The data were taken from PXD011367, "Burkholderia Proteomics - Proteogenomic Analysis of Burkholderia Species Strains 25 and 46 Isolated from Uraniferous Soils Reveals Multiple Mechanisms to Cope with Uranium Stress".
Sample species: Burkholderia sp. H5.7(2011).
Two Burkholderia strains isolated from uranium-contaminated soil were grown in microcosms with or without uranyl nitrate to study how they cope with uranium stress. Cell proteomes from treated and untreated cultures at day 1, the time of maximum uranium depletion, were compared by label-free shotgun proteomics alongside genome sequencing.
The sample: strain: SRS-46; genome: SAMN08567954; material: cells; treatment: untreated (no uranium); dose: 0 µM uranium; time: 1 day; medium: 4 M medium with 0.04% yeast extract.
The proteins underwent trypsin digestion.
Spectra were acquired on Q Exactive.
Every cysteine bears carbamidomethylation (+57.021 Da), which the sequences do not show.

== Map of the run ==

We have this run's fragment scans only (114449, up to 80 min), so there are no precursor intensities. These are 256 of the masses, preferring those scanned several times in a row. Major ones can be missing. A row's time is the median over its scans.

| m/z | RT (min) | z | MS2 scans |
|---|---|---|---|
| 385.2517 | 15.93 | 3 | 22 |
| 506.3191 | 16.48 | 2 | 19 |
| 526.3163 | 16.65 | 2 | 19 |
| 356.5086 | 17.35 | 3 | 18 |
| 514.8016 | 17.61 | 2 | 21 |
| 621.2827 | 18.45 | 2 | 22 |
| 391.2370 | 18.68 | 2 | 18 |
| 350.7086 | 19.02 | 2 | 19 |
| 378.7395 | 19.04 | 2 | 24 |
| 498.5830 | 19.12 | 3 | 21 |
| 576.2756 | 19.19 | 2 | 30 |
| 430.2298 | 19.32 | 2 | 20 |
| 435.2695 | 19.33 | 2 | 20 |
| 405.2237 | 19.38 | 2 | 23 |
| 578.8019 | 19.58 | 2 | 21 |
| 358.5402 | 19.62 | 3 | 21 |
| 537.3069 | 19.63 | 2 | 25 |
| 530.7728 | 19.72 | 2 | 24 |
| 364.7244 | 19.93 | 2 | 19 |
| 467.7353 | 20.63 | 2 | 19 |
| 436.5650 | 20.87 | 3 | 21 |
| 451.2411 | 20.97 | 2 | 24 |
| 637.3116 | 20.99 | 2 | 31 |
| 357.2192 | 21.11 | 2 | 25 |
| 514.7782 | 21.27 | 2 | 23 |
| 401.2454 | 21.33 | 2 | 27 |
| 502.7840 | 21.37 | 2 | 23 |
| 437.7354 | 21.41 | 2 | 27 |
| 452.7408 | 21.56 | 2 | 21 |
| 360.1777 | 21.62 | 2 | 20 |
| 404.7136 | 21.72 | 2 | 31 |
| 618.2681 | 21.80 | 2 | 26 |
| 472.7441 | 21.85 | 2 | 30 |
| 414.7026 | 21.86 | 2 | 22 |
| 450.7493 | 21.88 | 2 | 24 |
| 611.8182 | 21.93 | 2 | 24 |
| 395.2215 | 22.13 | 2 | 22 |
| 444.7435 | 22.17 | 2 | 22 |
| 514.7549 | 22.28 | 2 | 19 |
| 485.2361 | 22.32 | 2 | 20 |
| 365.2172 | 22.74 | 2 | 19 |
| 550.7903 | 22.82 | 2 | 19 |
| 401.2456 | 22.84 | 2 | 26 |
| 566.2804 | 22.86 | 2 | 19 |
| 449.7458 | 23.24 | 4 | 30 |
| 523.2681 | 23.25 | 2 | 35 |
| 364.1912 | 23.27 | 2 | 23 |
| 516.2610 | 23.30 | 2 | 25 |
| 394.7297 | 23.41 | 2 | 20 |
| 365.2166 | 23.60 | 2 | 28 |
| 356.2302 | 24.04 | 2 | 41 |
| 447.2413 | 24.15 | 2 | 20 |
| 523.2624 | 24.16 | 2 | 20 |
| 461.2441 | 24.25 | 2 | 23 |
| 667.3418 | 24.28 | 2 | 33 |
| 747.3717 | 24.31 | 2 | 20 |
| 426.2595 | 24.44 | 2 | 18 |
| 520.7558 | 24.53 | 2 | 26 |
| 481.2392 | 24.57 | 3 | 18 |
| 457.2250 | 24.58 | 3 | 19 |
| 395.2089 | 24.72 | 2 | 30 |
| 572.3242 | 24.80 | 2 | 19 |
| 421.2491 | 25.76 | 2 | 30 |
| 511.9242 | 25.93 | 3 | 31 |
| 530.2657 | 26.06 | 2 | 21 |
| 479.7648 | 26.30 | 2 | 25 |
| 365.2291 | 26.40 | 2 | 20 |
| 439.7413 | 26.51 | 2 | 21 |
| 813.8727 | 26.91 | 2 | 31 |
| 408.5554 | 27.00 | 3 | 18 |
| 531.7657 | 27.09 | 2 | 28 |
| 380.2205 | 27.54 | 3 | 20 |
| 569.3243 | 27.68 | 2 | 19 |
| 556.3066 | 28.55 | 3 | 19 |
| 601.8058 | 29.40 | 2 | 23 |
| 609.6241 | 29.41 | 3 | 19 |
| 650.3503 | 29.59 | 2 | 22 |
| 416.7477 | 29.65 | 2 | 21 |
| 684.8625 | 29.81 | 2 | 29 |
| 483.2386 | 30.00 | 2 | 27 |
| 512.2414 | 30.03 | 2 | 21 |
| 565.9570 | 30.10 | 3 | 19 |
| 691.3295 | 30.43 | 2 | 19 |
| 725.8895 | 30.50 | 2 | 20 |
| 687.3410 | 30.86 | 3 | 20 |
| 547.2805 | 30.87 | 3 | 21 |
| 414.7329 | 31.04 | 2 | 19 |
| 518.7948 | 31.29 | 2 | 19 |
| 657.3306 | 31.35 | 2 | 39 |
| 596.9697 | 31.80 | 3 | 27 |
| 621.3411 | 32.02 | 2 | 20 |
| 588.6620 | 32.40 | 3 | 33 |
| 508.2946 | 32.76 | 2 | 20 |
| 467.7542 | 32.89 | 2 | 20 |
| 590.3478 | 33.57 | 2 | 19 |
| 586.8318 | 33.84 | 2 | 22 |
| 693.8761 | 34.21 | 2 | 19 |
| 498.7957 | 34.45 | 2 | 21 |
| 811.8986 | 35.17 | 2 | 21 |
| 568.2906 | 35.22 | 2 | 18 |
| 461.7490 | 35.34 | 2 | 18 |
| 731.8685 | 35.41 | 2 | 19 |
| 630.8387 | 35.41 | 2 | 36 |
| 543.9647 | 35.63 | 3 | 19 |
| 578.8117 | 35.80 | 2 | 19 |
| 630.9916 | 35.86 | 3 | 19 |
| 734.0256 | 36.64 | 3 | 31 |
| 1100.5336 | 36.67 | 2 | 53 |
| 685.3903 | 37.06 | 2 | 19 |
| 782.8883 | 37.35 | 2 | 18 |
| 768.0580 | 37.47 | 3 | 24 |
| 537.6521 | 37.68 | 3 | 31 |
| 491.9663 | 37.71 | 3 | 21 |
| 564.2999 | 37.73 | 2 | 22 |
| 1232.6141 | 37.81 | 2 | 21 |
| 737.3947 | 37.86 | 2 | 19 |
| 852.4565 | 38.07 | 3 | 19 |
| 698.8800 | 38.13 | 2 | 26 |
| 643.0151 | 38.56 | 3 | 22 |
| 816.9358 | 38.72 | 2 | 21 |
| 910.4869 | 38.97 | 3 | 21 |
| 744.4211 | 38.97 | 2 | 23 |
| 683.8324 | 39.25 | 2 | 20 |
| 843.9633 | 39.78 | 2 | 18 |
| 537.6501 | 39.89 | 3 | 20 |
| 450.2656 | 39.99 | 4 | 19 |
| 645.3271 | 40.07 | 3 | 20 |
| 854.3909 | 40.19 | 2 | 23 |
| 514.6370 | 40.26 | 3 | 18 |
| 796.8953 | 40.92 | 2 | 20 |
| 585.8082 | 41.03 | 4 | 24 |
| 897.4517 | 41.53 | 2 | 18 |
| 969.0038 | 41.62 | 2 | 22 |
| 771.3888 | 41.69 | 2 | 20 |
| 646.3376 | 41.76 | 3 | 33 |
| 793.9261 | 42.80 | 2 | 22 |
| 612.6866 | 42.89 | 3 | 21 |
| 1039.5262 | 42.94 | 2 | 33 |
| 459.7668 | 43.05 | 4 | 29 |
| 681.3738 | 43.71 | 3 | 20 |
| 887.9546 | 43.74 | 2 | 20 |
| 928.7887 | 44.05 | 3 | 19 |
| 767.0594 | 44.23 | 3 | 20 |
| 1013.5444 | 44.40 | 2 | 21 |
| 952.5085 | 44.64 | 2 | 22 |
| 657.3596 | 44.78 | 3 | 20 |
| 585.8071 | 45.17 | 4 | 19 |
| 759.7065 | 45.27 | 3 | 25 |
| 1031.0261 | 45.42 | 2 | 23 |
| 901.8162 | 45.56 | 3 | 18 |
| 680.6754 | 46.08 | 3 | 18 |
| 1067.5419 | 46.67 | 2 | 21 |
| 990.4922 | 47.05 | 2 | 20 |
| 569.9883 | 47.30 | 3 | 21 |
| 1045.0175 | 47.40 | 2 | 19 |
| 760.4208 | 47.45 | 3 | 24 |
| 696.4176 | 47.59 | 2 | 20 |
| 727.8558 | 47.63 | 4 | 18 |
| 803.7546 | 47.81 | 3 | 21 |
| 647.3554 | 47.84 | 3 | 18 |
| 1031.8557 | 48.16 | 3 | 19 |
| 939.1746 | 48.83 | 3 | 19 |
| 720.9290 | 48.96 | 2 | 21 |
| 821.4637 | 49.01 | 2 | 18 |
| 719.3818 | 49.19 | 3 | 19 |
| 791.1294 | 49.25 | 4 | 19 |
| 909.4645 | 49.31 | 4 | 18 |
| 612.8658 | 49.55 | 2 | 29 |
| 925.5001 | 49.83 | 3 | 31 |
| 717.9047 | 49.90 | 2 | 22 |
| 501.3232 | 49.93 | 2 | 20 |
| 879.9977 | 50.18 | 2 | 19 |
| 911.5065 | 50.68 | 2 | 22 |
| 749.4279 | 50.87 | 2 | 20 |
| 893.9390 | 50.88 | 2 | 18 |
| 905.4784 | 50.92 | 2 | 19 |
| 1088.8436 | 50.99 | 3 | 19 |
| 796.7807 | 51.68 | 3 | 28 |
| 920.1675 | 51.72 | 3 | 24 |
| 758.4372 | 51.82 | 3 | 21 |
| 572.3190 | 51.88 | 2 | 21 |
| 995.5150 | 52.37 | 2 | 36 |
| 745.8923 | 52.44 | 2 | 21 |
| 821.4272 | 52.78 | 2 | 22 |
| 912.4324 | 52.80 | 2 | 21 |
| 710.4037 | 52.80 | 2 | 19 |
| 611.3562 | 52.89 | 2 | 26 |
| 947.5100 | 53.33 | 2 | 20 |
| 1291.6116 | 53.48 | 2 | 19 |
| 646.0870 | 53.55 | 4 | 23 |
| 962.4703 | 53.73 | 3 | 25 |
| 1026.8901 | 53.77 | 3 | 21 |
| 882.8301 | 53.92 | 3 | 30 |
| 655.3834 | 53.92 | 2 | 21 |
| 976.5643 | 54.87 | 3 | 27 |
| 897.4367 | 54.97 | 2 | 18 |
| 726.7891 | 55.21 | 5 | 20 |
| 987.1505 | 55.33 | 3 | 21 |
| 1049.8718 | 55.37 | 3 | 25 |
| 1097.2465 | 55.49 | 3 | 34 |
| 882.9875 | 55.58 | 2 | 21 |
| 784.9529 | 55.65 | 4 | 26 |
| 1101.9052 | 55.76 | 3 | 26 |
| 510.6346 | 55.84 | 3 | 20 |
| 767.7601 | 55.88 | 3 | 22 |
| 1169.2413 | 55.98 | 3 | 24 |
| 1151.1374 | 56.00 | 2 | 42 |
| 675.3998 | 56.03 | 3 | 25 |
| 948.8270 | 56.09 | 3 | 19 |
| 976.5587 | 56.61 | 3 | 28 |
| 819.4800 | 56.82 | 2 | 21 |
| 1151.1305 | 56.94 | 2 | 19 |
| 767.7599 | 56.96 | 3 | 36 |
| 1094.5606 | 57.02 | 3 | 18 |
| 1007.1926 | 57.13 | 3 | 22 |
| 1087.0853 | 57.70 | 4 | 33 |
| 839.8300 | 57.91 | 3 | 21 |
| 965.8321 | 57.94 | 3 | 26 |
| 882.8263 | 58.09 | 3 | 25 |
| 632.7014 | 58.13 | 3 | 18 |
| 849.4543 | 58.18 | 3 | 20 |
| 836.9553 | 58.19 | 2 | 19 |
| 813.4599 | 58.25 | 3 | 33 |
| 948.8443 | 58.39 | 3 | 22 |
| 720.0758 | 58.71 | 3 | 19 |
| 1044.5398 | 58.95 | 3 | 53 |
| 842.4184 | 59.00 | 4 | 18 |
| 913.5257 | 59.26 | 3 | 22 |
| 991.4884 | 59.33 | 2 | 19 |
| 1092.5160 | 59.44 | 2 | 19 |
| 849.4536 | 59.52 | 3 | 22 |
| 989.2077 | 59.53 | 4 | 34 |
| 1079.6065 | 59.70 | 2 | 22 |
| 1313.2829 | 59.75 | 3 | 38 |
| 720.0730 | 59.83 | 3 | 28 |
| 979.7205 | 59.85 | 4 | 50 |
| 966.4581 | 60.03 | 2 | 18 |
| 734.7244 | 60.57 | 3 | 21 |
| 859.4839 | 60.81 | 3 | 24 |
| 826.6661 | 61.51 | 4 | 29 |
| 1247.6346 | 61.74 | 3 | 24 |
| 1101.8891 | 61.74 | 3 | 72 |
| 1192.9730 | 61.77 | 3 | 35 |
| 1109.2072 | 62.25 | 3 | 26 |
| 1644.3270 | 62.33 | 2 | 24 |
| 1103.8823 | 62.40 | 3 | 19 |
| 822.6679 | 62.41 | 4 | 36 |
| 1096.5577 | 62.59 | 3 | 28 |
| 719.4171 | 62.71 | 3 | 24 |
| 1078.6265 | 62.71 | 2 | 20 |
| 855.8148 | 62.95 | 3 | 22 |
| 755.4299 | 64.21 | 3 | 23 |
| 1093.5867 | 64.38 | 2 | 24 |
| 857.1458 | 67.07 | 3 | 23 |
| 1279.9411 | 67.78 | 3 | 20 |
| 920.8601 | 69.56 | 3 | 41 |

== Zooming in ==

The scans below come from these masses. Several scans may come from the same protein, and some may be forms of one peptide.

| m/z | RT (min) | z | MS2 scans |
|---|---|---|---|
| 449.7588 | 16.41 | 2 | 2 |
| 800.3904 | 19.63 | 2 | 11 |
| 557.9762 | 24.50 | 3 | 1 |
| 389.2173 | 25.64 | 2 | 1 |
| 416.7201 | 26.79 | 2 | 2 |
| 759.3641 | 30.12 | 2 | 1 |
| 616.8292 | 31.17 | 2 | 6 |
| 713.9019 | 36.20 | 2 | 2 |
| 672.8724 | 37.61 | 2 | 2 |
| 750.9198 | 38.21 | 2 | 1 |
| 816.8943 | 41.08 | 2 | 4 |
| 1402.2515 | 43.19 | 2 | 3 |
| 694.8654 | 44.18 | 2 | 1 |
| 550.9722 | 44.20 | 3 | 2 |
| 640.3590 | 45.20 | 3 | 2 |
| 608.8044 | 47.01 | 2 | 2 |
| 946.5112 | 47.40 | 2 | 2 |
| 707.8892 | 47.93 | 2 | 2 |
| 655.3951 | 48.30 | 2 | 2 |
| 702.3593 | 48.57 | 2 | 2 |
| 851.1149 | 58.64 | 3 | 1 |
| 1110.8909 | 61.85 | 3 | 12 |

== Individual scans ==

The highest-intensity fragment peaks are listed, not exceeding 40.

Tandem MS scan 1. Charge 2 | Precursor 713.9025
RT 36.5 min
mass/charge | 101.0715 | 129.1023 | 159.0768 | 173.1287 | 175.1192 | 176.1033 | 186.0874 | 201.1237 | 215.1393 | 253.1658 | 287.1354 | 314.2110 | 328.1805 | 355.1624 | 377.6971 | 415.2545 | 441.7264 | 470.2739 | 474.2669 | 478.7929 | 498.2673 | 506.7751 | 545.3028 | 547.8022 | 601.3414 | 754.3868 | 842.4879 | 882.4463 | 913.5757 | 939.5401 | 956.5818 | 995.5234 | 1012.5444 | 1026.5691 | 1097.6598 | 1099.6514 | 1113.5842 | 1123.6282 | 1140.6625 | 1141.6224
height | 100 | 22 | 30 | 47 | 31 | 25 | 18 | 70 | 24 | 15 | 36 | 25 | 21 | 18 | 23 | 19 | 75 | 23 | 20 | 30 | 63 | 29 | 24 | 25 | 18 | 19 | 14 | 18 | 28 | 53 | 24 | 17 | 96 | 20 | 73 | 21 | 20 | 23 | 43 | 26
ID: TGQPSPTLLDK[+43.0058]VK
Match confidence: doubtful
Source protein: Carboxypeptidase regulatory-like domain-containing protein (WT26_00845, A0A1B4PL26, Burkholderia cepacia), if the peptide is right
Peak identities:
  956.5818 y8
  478.7929 y8++
  1140.6625 y10
  159.0768 b2
  287.1354 b3
  129.1023 y1-H2O
  1123.6282 y10-NH3
  101.0715 imm Q

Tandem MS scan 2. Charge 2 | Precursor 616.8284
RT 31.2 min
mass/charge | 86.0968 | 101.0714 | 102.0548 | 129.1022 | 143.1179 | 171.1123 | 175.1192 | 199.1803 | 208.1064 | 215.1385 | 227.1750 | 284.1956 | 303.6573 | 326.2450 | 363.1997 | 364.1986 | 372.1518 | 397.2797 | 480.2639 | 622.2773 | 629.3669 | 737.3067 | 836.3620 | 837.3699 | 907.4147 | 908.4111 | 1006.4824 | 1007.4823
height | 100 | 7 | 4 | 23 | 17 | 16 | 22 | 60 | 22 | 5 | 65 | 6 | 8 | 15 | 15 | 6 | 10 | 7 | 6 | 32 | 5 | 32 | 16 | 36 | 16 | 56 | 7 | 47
ID: ILVAVDGSDTSR
Match confidence: confident
Source protein: Universal stress protein (E3D37_00365, A0AAQ2BV38, Burkholderia cepacia)
Peak identities:
  175.1192 y1
  363.1997 y3
  622.2773 y6
  737.3067 y7
  907.4147 y9
  1006.4824 y10
  227.1750 b2
  326.2450 b3
  397.2797 b4
  199.1803 a2
  143.1179 int. VA-CO
  171.1123 int. VA
  284.1956 int. LVA
  86.0968 imm L/I

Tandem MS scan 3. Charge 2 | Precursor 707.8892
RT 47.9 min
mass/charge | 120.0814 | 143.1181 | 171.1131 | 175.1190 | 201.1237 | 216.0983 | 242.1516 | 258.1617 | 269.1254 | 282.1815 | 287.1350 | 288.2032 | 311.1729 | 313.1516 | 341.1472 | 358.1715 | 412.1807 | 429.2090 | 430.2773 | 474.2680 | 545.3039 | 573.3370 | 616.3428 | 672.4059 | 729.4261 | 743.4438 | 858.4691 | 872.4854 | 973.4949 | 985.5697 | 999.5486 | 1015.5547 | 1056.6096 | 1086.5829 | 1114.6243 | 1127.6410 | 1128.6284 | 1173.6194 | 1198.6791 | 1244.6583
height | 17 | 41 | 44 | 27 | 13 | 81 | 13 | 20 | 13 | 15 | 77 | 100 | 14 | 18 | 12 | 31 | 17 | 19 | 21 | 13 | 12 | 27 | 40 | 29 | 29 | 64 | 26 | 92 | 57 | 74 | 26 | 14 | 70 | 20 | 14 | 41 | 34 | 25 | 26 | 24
ID: AVASLDEIADAIAR
Match confidence: fairly confident
Source protein: Class V aminotransferase (pucG_2, A0AAE8NJ26, Burkholderia cepacia)
Peak identities:
  175.1190 y1
  430.2773 y4
  545.3039 y5
  616.3428 y6
  729.4261 y7
  858.4691 y8
  973.4949 y9
  1086.5829 y10
  1173.6194 y11
  1244.6583 y12
  171.1131 b2
  242.1516 b3
  311.1729 b4-H2O
  143.1181 a2
Probably co-isolated: ANTAALEAVVADLR (2+), giving b3 287.1350, y2 288.2032, b4 358.1715, b5 429.2090, y4 474.2680, y5 573.3370, y6 672.4059, y7 743.4438, y8 872.4854, y9 985.5697, y10 1056.6096, y11 1127.6410

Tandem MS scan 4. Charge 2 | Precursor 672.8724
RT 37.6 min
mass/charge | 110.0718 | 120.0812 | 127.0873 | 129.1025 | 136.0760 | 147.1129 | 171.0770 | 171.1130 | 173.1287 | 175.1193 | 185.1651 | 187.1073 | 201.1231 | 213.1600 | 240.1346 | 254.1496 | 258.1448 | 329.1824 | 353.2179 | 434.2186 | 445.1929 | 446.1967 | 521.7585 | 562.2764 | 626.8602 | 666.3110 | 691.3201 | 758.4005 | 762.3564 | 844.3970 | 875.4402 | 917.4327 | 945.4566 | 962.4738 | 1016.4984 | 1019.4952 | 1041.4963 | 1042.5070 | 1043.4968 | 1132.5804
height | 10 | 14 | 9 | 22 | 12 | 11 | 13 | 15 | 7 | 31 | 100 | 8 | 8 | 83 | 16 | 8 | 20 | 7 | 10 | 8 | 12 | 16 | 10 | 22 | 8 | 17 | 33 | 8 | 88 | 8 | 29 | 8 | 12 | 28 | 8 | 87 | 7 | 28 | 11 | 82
ID: LVLGSIAEQCVR
Match confidence: confident
Source protein: Universal stress protein (E3D37_00365, A0AAQ2BV38, Burkholderia cepacia)
Peak identities:
  175.1193 y1
  434.2186 y3
  562.2764 y4
  691.3201 y5
  762.3564 y6
  875.4402 y7
  962.4738 y8
  1019.4952 y9
  1132.5804 y10
  213.1600 b2
  185.1651 a2
  171.1130 int. LG
  173.1287 int. SI-CO
  201.1231 int. SI
  240.1346 int. LGS-H2O
  258.1448 int. LGS
  329.1824 int. GSIA

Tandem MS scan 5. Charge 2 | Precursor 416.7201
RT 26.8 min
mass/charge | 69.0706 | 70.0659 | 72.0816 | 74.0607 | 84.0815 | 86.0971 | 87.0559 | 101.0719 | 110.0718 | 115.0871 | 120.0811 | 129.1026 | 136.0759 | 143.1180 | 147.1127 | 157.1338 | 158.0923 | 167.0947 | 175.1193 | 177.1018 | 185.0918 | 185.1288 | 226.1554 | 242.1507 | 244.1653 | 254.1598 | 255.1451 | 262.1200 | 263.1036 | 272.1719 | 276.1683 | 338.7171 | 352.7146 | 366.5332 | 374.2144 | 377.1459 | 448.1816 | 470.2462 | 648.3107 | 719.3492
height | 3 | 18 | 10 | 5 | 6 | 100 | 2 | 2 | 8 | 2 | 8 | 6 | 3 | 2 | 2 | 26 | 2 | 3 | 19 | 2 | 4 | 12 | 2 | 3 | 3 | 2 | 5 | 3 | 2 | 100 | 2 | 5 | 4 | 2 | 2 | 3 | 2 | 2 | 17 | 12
ID: IAGGFDPR
Match confidence: confident
Source protein: DNA alkylation response protein (WK57_00630, A0AA40R9L0, Burkholderia ubonensis)
Peak identities:
  175.1193 y1
  272.1719 y2
  648.3107 y6
  719.3492 y7
  185.1288 b2
  242.1507 b3
  158.0923 y1-NH3
  254.1598 y2-H2O
  255.1451 y2-NH3
  157.1338 a2
  262.1200 int. GGF
  263.1036 int. FD
  377.1459 int. GGFD
  70.0659 imm P
  86.0971 imm L/I
  120.0811 imm F

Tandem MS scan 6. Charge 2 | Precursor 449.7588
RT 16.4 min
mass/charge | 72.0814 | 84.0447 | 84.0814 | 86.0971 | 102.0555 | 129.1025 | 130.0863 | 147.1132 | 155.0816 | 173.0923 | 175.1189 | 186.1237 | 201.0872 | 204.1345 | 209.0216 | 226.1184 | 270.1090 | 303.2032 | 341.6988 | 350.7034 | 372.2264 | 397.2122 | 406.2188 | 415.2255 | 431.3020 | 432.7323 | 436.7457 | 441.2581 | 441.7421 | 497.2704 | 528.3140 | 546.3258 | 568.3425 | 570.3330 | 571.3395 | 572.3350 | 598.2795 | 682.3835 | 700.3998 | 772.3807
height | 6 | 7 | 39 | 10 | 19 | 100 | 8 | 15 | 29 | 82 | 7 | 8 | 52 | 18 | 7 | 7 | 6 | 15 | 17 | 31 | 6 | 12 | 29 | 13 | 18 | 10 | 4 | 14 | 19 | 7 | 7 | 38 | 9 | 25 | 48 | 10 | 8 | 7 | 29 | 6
ID: no peptide assigned

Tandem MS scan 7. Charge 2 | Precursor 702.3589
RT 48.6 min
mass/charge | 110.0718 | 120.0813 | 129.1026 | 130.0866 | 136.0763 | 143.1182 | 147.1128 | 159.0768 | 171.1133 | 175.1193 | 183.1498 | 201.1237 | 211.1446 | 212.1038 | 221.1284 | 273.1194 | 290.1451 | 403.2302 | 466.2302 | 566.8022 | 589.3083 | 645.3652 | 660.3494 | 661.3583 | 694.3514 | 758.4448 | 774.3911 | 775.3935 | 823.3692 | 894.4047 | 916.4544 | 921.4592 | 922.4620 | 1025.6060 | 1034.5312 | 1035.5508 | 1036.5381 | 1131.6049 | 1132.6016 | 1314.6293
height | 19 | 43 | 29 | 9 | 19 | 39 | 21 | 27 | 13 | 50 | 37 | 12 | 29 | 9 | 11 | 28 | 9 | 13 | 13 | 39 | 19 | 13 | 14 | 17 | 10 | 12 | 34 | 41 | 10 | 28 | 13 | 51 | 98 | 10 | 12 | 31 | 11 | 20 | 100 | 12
ID: TGNPLFNAWLDR
Match confidence: confident
Source protein: Amylo-alpha-1,6-glucosidase (WI38_29570, A0A102JNC3, Burkholderia ubonensis)
Peak identities:
  175.1193 y1
  290.1451 y2
  403.2302 y3
  589.3083 y4
  660.3494 y5
  774.3911 y6
  921.4592 y7
  1131.6049 y9
  159.0768 b2
  273.1194 b3
  466.2302 b5-NH3
  120.0813 imm F

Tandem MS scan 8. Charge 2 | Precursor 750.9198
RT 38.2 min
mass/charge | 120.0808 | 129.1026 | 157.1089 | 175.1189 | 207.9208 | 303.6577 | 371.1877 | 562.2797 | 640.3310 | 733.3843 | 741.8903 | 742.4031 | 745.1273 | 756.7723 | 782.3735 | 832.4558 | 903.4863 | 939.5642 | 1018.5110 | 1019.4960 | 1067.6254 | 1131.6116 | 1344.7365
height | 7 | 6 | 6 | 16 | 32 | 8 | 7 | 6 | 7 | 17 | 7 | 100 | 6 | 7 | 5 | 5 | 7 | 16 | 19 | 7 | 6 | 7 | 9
Against scan 4, this peptide measures about 156.09 Da heavier. Shared peaks include scan 4's y1, y4 and y9.
ID: RLVLGSIAEQCVR
Match confidence: fairly confident
Source protein: Universal stress protein (E3D37_00365, A0AAQ2BV38, Burkholderia cepacia)
Peak identities:
  175.1189 y1
  562.2797 y4
  1019.4960 y9
  1344.7365 y12
  939.5642 b9
  1067.6254 b10
  157.1089 y1-H2O
  742.4031 prec-NH3++
Probably co-isolated: QELIDAVAAQTGASK (2+), giving y8 733.3843, y9 832.4558, y10 903.4863, y12 1131.6116

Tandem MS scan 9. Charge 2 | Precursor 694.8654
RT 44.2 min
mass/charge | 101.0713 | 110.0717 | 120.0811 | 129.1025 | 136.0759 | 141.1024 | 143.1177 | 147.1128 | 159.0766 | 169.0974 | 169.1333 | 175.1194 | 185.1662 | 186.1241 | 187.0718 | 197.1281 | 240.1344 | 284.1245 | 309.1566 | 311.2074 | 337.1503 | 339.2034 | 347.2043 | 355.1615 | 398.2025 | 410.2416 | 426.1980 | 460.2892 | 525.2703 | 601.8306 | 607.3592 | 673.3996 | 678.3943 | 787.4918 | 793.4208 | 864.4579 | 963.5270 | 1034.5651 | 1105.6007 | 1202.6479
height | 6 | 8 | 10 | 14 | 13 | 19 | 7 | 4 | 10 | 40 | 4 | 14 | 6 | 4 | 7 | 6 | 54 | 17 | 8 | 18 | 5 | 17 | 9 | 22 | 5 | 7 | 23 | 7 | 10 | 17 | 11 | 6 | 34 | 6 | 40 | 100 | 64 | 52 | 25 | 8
ID: unknown

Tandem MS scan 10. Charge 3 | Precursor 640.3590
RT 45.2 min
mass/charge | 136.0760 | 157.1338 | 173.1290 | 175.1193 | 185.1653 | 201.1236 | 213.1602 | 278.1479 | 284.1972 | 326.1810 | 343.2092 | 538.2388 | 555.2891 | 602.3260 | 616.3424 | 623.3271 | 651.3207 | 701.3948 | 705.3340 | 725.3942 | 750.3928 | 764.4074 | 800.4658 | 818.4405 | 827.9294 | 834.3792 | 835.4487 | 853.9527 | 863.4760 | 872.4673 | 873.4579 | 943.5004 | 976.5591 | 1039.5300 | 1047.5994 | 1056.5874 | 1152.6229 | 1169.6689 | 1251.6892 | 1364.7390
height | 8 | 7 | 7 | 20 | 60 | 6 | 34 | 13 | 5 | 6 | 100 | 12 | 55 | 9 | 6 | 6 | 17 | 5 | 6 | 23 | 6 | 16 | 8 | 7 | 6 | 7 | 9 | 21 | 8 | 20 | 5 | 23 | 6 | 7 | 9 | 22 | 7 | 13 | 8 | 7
ID: VLASNAGHLLAFGLPDPAR
Match confidence: confident
Source protein: Amylo-alpha-1,6-glucosidase (WI38_29570, A0A102JNC3, Burkholderia ubonensis)
Peak identities:
  175.1193 y1
  343.2092 y3
  555.2891 y5
  278.1479 y5++
  725.3942 y7
  872.4673 y8
  943.5004 y9
  1056.5874 y10
  1169.6689 y11
  818.4405 y16++
  853.9527 y17++
  213.1602 b2
  284.1972 b3
  750.3928 b8
  863.4760 b9
  976.5591 b10
  1047.5994 b11
  1251.6892 b13
  326.1810 y3-NH3
  185.1653 a2

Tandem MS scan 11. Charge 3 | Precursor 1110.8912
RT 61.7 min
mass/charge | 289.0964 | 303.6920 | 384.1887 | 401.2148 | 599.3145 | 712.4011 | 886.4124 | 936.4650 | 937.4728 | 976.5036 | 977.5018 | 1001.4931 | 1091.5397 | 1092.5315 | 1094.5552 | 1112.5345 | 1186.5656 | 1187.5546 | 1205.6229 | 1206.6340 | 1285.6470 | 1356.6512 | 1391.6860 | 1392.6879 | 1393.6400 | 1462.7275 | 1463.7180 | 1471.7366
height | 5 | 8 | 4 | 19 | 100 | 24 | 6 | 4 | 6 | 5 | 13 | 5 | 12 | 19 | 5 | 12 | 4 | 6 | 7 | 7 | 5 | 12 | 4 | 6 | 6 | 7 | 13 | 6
ID: no peptide assigned

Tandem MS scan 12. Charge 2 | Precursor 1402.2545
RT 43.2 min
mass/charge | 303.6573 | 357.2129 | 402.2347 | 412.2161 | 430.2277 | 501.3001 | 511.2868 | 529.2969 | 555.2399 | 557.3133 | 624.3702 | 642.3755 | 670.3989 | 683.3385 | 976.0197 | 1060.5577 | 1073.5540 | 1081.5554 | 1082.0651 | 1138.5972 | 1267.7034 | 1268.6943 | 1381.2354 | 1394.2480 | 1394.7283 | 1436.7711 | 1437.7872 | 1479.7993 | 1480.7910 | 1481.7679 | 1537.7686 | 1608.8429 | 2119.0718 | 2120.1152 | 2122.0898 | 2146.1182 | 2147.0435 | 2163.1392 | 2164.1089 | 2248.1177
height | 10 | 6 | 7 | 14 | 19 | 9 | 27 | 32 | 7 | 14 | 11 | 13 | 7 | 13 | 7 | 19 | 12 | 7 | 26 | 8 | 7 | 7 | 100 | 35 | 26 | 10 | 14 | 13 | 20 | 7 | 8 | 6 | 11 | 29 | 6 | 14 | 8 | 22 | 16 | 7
ID: unknown

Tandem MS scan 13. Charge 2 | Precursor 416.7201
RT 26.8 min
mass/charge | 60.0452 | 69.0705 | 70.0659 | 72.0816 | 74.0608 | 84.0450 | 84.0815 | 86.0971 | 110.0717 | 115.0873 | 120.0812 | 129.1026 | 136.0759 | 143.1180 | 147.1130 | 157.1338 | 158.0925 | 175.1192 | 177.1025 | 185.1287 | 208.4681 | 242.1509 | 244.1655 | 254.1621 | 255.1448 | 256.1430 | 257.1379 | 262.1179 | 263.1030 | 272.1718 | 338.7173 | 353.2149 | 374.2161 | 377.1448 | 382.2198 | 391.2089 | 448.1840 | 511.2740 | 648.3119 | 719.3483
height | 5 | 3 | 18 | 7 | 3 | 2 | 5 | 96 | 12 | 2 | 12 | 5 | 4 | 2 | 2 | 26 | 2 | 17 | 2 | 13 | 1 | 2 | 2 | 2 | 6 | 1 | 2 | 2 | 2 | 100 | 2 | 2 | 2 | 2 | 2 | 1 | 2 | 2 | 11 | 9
Same precursor as scan 5 and at about the same time. The peaks in common include scan 5's b2, b3, y1, y2, y6 and y7.
ID: IAGGFDPR
Match confidence: confident
Source protein: DNA alkylation response protein (WK57_00630, A0AA40R9L0, Burkholderia ubonensis)
Peak identities:
  175.1192 y1
  272.1718 y2
  648.3119 y6
  719.3483 y7
  185.1287 b2
  242.1509 b3
  158.0925 y1-NH3
  254.1621 y2-H2O
  255.1448 y2-NH3
  157.1338 a2
  262.1179 int. GGF
  263.1030 int. FD
  377.1448 int. GGFD
  70.0659 imm P
  86.0971 imm L/I
  120.0812 imm F

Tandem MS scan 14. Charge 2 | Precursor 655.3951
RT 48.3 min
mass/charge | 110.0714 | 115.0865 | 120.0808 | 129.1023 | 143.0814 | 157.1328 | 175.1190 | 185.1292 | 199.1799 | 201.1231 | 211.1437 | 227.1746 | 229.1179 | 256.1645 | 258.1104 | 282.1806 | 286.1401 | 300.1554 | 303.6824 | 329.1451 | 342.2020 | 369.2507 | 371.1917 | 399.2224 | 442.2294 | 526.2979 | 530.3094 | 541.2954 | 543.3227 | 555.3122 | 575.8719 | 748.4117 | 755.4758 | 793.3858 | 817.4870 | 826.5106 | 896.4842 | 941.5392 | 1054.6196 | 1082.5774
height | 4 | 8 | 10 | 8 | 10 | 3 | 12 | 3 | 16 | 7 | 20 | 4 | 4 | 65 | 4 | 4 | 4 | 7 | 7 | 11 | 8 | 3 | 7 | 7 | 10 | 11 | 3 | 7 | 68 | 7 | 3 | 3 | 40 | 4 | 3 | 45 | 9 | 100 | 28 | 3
ID: AALIDAVIPASIR
Match confidence: confident
Source protein: Glycine dehydrogenase (decarboxylating) (gcvP, A0AB74D4E1, Burkholderia ubonensis)
Peak identities:
  175.1190 y1
  543.3227 y5
  755.4758 y7
  826.5106 y8
  941.5392 y9
  1054.6196 y10
  143.0814 b2
  256.1645 b3
  369.2507 b4
  555.3122 b6
  526.2979 y5-NH3
  115.0865 a2
  157.1328 int. AL-CO
  185.1292 int. AL
  199.1799 int. LI-CO
  201.1231 int. SI
  211.1437 int. IP
  227.1746 int. LI
  229.1179 int. ID
  282.1806 int. IPA
  286.1401 int. DAV
  300.1554 int. IDA
  342.2020 int. LID
  399.2224 int. IDAV

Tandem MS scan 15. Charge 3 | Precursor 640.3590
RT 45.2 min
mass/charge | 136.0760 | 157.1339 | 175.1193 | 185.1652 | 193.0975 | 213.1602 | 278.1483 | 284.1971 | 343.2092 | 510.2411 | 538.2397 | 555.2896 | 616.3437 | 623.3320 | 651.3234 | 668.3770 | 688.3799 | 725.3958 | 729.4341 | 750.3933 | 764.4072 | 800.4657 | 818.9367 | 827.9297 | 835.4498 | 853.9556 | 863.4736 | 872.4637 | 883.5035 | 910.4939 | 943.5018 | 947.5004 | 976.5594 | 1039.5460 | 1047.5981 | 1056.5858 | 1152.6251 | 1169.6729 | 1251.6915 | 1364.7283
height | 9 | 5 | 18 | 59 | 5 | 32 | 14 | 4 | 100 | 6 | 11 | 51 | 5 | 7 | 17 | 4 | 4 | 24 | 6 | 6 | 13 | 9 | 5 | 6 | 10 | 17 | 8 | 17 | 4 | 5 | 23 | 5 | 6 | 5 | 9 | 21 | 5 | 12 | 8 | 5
Same precursor as scan 10 and at about the same time. The peaks in common include scan 10's y5, y5++, y7, y8, y9, y10, y11 and y17++.
ID: VLASNAGHLLAFGLPDPAR
Match confidence: confident
Source protein: Amylo-alpha-1,6-glucosidase (WI38_29570, A0A102JNC3, Burkholderia ubonensis)
Peak identities:
  175.1193 y1
  343.2092 y3
  555.2896 y5
  278.1483 y5++
  668.3770 y6
  725.3958 y7
  872.4637 y8
  943.5018 y9
  1056.5858 y10
  1169.6729 y11
  853.9556 y17++
  910.4939 y18++
  213.1602 b2
  284.1971 b3
  750.3933 b8
  863.4736 b9
  976.5594 b10
  1047.5981 b11
  1251.6915 b13
  185.1652 a2

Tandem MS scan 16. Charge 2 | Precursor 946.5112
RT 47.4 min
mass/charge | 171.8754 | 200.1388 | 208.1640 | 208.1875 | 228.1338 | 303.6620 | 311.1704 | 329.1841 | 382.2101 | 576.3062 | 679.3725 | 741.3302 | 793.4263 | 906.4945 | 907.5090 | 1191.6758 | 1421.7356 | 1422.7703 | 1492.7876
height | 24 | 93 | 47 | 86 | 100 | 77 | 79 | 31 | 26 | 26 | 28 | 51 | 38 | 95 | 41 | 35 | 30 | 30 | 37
ID: NLTAATETAILNANYIAK
Match confidence: fairly confident
Source protein: Glycine dehydrogenase (decarboxylating) (gcvP, A0AB74D4E1, Burkholderia ubonensis)
Peak identities:
  679.3725 y6
  793.4263 y7
  906.4945 y8
  1191.6758 y11
  1421.7356 y13
  1492.7876 y14
  228.1338 b2
  329.1841 b3
  311.1704 b3-H2O
  382.2101 b4-H2O
  200.1388 a2

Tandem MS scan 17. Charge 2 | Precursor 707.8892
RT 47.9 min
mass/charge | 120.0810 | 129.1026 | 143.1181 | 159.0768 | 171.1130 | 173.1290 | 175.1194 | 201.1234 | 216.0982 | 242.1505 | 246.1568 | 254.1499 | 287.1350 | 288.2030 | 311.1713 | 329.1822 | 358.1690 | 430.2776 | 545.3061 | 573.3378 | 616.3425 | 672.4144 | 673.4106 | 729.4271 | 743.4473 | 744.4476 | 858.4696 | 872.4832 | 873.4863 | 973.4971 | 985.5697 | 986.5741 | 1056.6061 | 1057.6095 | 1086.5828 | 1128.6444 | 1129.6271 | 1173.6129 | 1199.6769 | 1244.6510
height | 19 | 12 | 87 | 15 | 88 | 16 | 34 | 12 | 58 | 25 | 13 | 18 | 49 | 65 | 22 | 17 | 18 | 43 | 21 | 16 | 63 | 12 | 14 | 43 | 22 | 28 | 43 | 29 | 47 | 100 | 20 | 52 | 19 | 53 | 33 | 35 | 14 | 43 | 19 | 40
The same precursor as scan 3 and at about the same time. Recurring here: that scan's y5, y6, y7, y8, y9, y10, y11 and y12.
ID: AVASLDEIADAIAR
Match confidence: fairly confident
Source protein: Class V aminotransferase (pucG_2, A0AAE8NJ26, Burkholderia cepacia)
Peak identities:
  175.1194 y1
  246.1568 y2
  430.2776 y4
  545.3061 y5
  616.3425 y6
  729.4271 y7
  858.4696 y8
  973.4971 y9
  1086.5828 y10
  1173.6129 y11
  1244.6510 y12
  171.1130 b2
  242.1505 b3
  329.1822 b4
  311.1713 b4-H2O
  143.1181 a2
  159.0768 int. AS
  173.1290 int. SL-CO
  201.1234 int. SL

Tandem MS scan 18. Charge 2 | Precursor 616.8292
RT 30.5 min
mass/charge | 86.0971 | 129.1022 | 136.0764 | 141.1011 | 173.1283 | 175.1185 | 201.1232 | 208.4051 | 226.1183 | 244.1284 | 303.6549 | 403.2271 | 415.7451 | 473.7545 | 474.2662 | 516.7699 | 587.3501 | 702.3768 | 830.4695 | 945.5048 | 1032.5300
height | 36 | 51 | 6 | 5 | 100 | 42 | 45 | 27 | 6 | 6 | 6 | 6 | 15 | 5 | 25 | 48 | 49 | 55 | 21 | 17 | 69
ID: SLSDKDLALDR
Match confidence: confident
Source protein: Glycine dehydrogenase (decarboxylating) (gcvP, A0AB74D4E1, Burkholderia ubonensis)
Peak identities:
  175.1185 y1
  403.2271 y3
  474.2662 y4
  587.3501 y5
  702.3768 y6
  830.4695 y7
  945.5048 y8
  1032.5300 y9
  516.7699 y9++
  201.1232 b2
  173.1283 a2
  244.1284 int. DK
  86.0971 imm L/I

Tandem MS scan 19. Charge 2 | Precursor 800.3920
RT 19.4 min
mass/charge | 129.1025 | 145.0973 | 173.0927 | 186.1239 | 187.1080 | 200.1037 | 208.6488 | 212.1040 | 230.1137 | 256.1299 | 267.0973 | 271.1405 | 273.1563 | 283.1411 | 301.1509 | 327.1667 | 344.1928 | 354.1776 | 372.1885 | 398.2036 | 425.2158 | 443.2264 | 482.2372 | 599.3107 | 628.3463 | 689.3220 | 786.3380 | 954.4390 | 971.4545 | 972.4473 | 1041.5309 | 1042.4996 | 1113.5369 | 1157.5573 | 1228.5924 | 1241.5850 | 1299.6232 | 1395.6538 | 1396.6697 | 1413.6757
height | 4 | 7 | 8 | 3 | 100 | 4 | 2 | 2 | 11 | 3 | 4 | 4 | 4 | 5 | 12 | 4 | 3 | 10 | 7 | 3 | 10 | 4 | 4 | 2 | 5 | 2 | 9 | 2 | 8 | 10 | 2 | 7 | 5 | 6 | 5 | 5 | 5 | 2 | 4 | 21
ID: TAGAAAGKPTGGTGGSGNPA
Match confidence: fairly confident
Source protein: Carboxypeptidase regulatory-like domain-containing protein (WT26_00845, A0A1B4PL26, Burkholderia cepacia)
Peak identities:
  187.1080 y2
  972.4473 y12
  1157.5573 y14
  1228.5924 y15
  173.0927 b2
  230.1137 b3
  301.1509 b4
  372.1885 b5
  443.2264 b6
  628.3463 b8
  1041.5309 b13
  1299.6232 b17
  1413.6757 b18
  212.1040 b3-H2O
  283.1411 b4-H2O
  354.1776 b5-H2O
  425.2158 b6-H2O
  482.2372 b7-H2O
  1395.6538 b18-H2O
  145.0973 a2
  273.1563 a4
  344.1928 a5
  186.1239 int. GK
  200.1037 int. AGA
  256.1299 int. PTG
  271.1405 int. AGAA

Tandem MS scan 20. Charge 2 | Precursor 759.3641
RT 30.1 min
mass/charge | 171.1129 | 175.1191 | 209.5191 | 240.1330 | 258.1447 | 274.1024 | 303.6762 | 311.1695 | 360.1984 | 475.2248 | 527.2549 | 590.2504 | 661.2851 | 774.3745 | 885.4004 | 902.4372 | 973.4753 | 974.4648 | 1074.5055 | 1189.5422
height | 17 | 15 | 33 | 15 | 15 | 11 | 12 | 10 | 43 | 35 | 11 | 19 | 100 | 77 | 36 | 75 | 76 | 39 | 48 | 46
ID: LGSADTAQLADDANR
Match confidence: confident
Source protein: DNA alkylation response protein (WK57_00630, A0AA40R9L0, Burkholderia ubonensis)
Peak identities:
  175.1191 y1
  360.1984 y3
  475.2248 y4
  590.2504 y5
  661.2851 y6
  774.3745 y7
  902.4372 y8
  973.4753 y9
  1074.5055 y10
  1189.5422 y11
  171.1129 b2
  258.1447 b3
  885.4004 y8-NH3
  240.1330 b3-H2O
  311.1695 b4-H2O
  274.1024 int. SAD

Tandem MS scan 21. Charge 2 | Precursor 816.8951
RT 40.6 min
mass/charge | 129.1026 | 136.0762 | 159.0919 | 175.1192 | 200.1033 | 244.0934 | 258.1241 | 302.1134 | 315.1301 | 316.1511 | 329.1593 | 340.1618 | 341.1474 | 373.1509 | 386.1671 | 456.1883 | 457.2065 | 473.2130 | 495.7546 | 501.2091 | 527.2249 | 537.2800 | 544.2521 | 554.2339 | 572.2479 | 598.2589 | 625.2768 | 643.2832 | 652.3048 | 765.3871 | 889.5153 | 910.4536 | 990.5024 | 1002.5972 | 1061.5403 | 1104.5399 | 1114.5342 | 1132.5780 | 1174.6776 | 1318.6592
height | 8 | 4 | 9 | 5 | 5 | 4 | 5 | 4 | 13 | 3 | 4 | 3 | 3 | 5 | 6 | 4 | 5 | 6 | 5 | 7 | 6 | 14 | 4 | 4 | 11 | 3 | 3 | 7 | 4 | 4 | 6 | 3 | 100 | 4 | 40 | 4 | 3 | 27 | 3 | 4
ID: AGAGWEAPQLDAYGAR
Match confidence: leaning
Peak identities:
  175.1192 y1
  537.2800 y5
  652.3048 y6
  765.3871 y7
  990.5024 y9
  495.7546 y9++
  1061.5403 y10
  200.1033 b3
  572.2479 b6
  643.2832 b7
  554.2339 b6-H2O
  625.2768 b7-H2O
  544.2521 a6
  373.1509 int. GWE
  136.0762 imm Y
  159.0919 imm W

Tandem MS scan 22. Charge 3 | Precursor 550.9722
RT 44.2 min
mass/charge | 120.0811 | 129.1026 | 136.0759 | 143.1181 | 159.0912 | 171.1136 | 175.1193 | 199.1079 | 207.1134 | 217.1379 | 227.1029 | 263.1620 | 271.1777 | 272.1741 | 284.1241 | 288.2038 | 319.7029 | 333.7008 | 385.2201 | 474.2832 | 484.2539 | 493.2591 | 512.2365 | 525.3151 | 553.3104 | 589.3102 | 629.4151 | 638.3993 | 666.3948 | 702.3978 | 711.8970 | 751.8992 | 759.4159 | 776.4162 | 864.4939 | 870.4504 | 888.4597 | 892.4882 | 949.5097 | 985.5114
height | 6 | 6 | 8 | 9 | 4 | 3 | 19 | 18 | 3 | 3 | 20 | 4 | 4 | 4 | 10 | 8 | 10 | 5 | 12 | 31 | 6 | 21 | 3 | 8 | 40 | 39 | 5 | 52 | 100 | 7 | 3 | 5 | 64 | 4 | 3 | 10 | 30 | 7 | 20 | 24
ID: no confident match

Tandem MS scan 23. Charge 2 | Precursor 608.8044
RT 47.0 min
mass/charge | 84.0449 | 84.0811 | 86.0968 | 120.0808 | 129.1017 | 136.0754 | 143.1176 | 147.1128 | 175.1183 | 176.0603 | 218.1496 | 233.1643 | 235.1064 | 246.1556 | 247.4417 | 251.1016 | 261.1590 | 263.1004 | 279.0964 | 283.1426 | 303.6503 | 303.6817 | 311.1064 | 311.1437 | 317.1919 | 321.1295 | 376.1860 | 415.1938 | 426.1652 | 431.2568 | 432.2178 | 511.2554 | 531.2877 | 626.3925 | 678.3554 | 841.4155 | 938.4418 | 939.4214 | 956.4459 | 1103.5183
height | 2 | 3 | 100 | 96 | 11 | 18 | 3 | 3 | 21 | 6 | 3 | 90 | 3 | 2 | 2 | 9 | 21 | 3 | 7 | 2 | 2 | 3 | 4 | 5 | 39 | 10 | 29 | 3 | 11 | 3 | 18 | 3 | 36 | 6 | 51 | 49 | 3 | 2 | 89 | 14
ID: LFDYFVDAAR
Match confidence: confident
Source protein: D-aminoacyl-tRNA deacylase (dtd, A0AB74DBD4, Burkholderia ubonensis)
Peak identities:
  175.1183 y1
  246.1556 y2
  317.1919 y3
  432.2178 y4
  531.2877 y5
  678.3554 y6
  841.4155 y7
  956.4459 y8
  1103.5183 y9
  261.1590 b2
  376.1860 b3
  415.1938 y4-NH3
  938.4418 y8-H2O
  939.4214 y8-NH3
  233.1643 a2
  235.1064 int. FD-CO
  251.1016 int. DY-CO
  263.1004 int. FD
  279.0964 int. DY
  426.1652 int. FDY
  86.0968 imm L/I
  120.0808 imm F
  136.0754 imm Y

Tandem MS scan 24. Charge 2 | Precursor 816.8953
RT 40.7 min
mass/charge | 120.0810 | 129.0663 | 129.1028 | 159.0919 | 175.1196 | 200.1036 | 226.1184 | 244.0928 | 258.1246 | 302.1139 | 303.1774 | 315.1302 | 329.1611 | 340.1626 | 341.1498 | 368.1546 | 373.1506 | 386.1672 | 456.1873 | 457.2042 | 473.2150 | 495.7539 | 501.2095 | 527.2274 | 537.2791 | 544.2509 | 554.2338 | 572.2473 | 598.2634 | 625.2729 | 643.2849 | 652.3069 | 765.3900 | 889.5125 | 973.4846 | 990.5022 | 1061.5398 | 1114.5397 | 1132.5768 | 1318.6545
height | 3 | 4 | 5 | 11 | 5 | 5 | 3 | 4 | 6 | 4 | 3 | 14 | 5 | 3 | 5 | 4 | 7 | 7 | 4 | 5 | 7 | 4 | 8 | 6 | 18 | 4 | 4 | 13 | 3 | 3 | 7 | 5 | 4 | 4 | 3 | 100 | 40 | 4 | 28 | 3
ID: AGAGWEAPQLDAYGAR
Match confidence: leaning
Peak identities:
  175.1196 y1
  303.1774 y3
  537.2791 y5
  652.3069 y6
  765.3900 y7
  990.5022 y9
  495.7539 y9++
  1061.5398 y10
  129.0663 b2
  200.1036 b3
  572.2473 b6
  643.2849 b7
  973.4846 y9-NH3
  554.2338 b6-H2O
  625.2729 b7-H2O
  544.2509 a6
  226.1184 int. PQ
  373.1506 int. GWE
  159.0919 imm W

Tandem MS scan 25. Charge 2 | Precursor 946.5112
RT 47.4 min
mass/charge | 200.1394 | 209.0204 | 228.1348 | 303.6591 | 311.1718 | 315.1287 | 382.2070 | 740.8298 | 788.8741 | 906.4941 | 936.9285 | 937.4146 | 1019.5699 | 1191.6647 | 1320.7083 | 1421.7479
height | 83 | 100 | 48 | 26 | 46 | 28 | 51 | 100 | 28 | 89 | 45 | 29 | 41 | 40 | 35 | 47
Same precursor as scan 16 and at about the same time. Recurring here: scan 16's b2, y8, y11 and y13.
ID: NLTAATETAILNANYIAK
Match confidence: fairly confident
Source protein: Glycine dehydrogenase (decarboxylating) (gcvP, A0AB74D4E1, Burkholderia ubonensis)
Peak identities:
  906.4941 y8
  1019.5699 y9
  1191.6647 y11
  1320.7083 y12
  1421.7479 y13
  228.1348 b2
  311.1718 b3-H2O
  382.2070 b4-H2O
  200.1394 a2

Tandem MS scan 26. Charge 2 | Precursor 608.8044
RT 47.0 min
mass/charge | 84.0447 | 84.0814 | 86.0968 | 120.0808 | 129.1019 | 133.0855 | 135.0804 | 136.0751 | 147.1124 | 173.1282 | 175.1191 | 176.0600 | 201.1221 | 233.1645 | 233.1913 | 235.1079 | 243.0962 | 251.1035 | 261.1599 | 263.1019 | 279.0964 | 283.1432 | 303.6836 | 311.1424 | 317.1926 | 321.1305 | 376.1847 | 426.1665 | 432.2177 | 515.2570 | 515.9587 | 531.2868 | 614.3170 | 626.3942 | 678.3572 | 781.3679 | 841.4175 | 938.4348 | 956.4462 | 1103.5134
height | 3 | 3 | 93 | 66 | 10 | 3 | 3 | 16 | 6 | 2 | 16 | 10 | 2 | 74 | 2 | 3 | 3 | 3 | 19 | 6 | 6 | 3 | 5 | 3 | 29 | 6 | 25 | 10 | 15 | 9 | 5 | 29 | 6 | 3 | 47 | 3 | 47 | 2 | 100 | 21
The same precursor as scan 23 and at about the same time. Shared peaks include that scan's y1, y3, y4, y5, y6, y7, y8 and y9.
ID: LFDYFVDAAR
Match confidence: confident
Source protein: D-aminoacyl-tRNA deacylase (dtd, A0AB74DBD4, Burkholderia ubonensis)
Peak identities:
  175.1191 y1
  317.1926 y3
  432.2177 y4
  531.2868 y5
  678.3572 y6
  841.4175 y7
  956.4462 y8
  1103.5134 y9
  261.1599 b2
  376.1847 b3
  938.4348 y8-H2O
  233.1645 a2
  235.1079 int. FD-CO
  251.1035 int. DY-CO
  263.1019 int. FD
  279.0964 int. DY
  426.1665 int. FDY
  86.0968 imm L/I
  120.0808 imm F
  136.0751 imm Y

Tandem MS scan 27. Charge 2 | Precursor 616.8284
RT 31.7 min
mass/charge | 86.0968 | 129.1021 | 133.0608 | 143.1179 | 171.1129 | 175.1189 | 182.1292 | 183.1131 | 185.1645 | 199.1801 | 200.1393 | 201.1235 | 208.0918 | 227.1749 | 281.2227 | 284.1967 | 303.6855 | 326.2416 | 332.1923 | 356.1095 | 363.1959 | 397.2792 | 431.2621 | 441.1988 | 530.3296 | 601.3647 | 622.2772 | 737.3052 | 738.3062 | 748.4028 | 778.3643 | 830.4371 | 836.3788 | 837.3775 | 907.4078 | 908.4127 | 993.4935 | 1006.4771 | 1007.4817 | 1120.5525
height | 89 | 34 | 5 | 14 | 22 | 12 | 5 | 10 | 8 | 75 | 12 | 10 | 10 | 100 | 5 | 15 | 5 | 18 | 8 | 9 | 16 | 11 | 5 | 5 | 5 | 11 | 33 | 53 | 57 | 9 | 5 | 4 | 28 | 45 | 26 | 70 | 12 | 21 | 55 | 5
Same precursor as scan 2. The peaks in common include scan 2's b3, b4, y1, y3, y6, y7, y9 and y10.
ID: ILVAVDGSDTSR
Match confidence: confident
Source protein: Universal stress protein (E3D37_00365, A0AAQ2BV38, Burkholderia cepacia)
Peak identities:
  175.1189 y1
  363.1959 y3
  622.2772 y6
  737.3052 y7
  836.3788 y8
  907.4078 y9
  1006.4771 y10
  227.1749 b2
  326.2416 b3
  397.2792 b4
  199.1801 a2
  143.1179 int. VA-CO
  171.1129 int. VA
  284.1967 int. LVA
  86.0968 imm L/I

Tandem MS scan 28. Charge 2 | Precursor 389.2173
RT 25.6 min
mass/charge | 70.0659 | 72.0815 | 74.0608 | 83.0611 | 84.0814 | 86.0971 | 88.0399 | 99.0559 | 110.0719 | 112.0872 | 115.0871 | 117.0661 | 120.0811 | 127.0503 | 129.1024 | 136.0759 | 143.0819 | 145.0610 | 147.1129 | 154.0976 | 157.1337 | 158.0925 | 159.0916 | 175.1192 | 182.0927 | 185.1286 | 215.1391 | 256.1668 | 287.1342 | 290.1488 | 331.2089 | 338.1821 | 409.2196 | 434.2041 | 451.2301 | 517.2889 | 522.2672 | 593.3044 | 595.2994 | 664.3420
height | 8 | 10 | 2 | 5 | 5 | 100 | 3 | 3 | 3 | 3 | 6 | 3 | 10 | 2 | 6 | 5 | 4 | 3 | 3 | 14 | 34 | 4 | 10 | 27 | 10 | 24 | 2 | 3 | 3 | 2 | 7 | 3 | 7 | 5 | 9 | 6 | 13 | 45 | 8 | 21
ID: LAAAFER
Match confidence: fairly confident
Source protein: DNA alkylation response protein (WK57_00630, A0AA40R9L0, Burkholderia ubonensis)
Peak identities:
  175.1192 y1
  451.2301 y3
  522.2672 y4
  593.3044 y5
  664.3420 y6
  185.1286 b2
  256.1668 b3
  158.0925 y1-NH3
  287.1342 y2-NH3
  434.2041 y3-NH3
  157.1337 a2
  115.0871 int. AA-CO
  143.0819 int. AA
  290.1488 int. AAF
  86.0971 imm L/I
  112.0872 imm R-NH3
  120.0811 imm F

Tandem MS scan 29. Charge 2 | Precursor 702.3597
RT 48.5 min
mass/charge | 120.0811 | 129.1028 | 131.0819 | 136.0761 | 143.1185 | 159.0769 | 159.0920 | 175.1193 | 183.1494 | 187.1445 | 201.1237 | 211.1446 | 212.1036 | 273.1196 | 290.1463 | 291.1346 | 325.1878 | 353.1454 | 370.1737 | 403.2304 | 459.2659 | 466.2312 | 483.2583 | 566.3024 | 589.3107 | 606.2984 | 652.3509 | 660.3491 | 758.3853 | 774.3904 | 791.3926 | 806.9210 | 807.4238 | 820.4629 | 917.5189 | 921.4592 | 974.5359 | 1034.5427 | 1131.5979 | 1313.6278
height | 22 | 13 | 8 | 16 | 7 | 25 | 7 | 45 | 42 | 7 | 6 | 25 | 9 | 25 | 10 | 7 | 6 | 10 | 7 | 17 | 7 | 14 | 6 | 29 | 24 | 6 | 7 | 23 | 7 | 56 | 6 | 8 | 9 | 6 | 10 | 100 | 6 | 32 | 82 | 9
The same precursor as scan 7 and at about the same time. Shared peaks include scan 7's y1, y2, y3, y4, y5, y6, y7 and y9.
ID: TGNPLFNAWLDR
Match confidence: confident
Source protein: Amylo-alpha-1,6-glucosidase (WI38_29570, A0A102JNC3, Burkholderia ubonensis)
Peak identities:
  175.1193 y1
  290.1463 y2
  403.2304 y3
  589.3107 y4
  660.3491 y5
  774.3904 y6
  921.4592 y7
  1034.5427 y8
  1131.5979 y9
  566.3024 y9++
  159.0769 b2
  273.1196 b3
  370.1737 b4
  483.2583 b5
  353.1454 b4-NH3
  466.2312 b5-NH3
  131.0819 a2
  183.1494 int. PL-CO
  211.1446 int. PL
  212.1036 int. NP
  325.1878 int. NPL
  120.0811 imm F
  159.0920 imm W

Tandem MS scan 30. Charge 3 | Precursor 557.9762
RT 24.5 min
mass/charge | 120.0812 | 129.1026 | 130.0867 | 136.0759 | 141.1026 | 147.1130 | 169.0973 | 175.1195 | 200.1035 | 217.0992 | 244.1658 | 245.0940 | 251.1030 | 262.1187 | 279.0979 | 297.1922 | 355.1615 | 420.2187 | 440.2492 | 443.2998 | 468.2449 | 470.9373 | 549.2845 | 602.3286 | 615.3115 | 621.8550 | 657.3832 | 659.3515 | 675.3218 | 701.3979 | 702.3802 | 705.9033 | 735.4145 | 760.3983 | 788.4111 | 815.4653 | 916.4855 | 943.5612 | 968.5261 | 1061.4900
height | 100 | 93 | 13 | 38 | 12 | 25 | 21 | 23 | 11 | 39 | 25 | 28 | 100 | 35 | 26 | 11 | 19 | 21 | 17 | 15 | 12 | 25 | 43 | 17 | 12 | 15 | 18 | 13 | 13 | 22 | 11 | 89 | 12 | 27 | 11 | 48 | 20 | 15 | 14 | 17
ID: not identified

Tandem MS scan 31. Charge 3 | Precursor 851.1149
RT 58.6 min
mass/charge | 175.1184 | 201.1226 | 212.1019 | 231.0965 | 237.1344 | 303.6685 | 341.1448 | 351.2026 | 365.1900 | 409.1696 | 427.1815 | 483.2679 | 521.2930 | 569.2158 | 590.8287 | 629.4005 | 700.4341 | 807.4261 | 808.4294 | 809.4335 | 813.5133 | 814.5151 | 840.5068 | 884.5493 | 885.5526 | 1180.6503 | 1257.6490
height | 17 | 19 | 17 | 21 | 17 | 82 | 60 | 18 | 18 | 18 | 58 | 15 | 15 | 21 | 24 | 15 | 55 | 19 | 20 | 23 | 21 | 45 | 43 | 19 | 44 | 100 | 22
ID: no peptide assigned

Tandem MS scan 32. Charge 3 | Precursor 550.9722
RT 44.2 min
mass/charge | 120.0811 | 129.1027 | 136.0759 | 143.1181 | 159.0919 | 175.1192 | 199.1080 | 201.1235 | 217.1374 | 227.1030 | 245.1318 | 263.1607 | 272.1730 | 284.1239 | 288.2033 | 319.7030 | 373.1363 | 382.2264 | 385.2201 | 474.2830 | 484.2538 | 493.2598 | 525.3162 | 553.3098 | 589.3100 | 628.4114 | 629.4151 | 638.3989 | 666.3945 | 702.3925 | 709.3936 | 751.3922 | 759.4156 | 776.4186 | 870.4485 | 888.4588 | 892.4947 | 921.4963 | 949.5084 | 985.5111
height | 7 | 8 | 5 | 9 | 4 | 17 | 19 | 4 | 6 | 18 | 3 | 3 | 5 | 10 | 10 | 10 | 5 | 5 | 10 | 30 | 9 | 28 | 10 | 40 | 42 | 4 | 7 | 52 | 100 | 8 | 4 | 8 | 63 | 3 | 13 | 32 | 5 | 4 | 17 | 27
ID: no confident match

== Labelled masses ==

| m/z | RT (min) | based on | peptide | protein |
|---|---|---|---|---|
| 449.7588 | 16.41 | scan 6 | unknown | - |
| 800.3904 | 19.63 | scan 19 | TAGAAAGKPTGGTGGSGNPA | Carboxypeptidase regulatory-like domain-containing protein (A0A1B4PL26) |
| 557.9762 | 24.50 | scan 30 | unknown | - |
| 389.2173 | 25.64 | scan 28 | LAAAFER | DNA alkylation response protein (A0AA40R9L0) |
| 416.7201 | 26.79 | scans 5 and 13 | IAGGFDPR | DNA alkylation response protein (A0AA40R9L0) |
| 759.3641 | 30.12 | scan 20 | LGSADTAQLADDANR | DNA alkylation response protein (A0AA40R9L0) |
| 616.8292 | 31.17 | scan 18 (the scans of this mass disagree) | SLSDKDLALDR | gcvP |
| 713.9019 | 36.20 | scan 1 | TGQPSPTLLDK[+43.0058]VK (only a guess) | Carboxypeptidase regulatory-like domain-containing protein (A0A1B4PL26), if the peptide is right |
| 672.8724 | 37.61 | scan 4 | LVLGSIAEQCVR | Universal stress protein (A0AAQ2BV38) |
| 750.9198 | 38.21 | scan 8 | RLVLGSIAEQCVR | Universal stress protein (A0AAQ2BV38) |
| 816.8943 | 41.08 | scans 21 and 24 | AGAGWEAPQLDAYGAR (uncertain) | - |
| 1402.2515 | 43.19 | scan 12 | unknown | - |
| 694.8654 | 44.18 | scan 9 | unknown | - |
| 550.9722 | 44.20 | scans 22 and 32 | unknown | - |
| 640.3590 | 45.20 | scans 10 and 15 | VLASNAGHLLAFGLPDPAR | Amylo-alpha-1,6-glucosidase (A0A102JNC3) |
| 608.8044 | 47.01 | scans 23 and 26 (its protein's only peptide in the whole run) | LFDYFVDAAR | dtd (rests on one peptide) |
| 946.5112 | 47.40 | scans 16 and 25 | NLTAATETAILNANYIAK | gcvP |
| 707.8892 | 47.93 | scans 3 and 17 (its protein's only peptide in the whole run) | AVASLDEIADAIAR | Class V aminotransferase (A0AAE8NJ26) (rests on one peptide) |
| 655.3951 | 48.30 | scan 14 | AALIDAVIPASIR | gcvP |
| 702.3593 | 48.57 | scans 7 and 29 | TGNPLFNAWLDR | Amylo-alpha-1,6-glucosidase (A0A102JNC3) |
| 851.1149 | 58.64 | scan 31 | unknown | - |
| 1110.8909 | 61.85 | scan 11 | unknown | - |

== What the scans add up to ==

- Scans 2, 4, 8 and 27: 3 peptides of Universal stress protein (E3D37_00365, A0AAQ2BV38, Burkholderia cepacia). These scans cover residues 5-16 and 123-135 of its 155 residues.
- Scans 5, 13, 20 and 28: 3 peptides of DNA alkylation response protein (WK57_00630, A0AA40R9L0, Burkholderia ubonensis). These scans cover residues 50-64, 361-367 and 529-536 of its 550 residues.
- Scans 7, 10, 15 and 29: 2 peptides of Amylo-alpha-1,6-glucosidase (WI38_29570, A0A102JNC3, Burkholderia ubonensis). These scans cover residues 282-293 and 542-560 of its 741 residues.
- Scans 14, 16, 18 and 25: 3 peptides of Glycine dehydrogenase (decarboxylating) (gcvP, A0AB74D4E1, Burkholderia ubonensis). These scans cover residues 51-63, 509-519 and 792-809 of its 975 residues.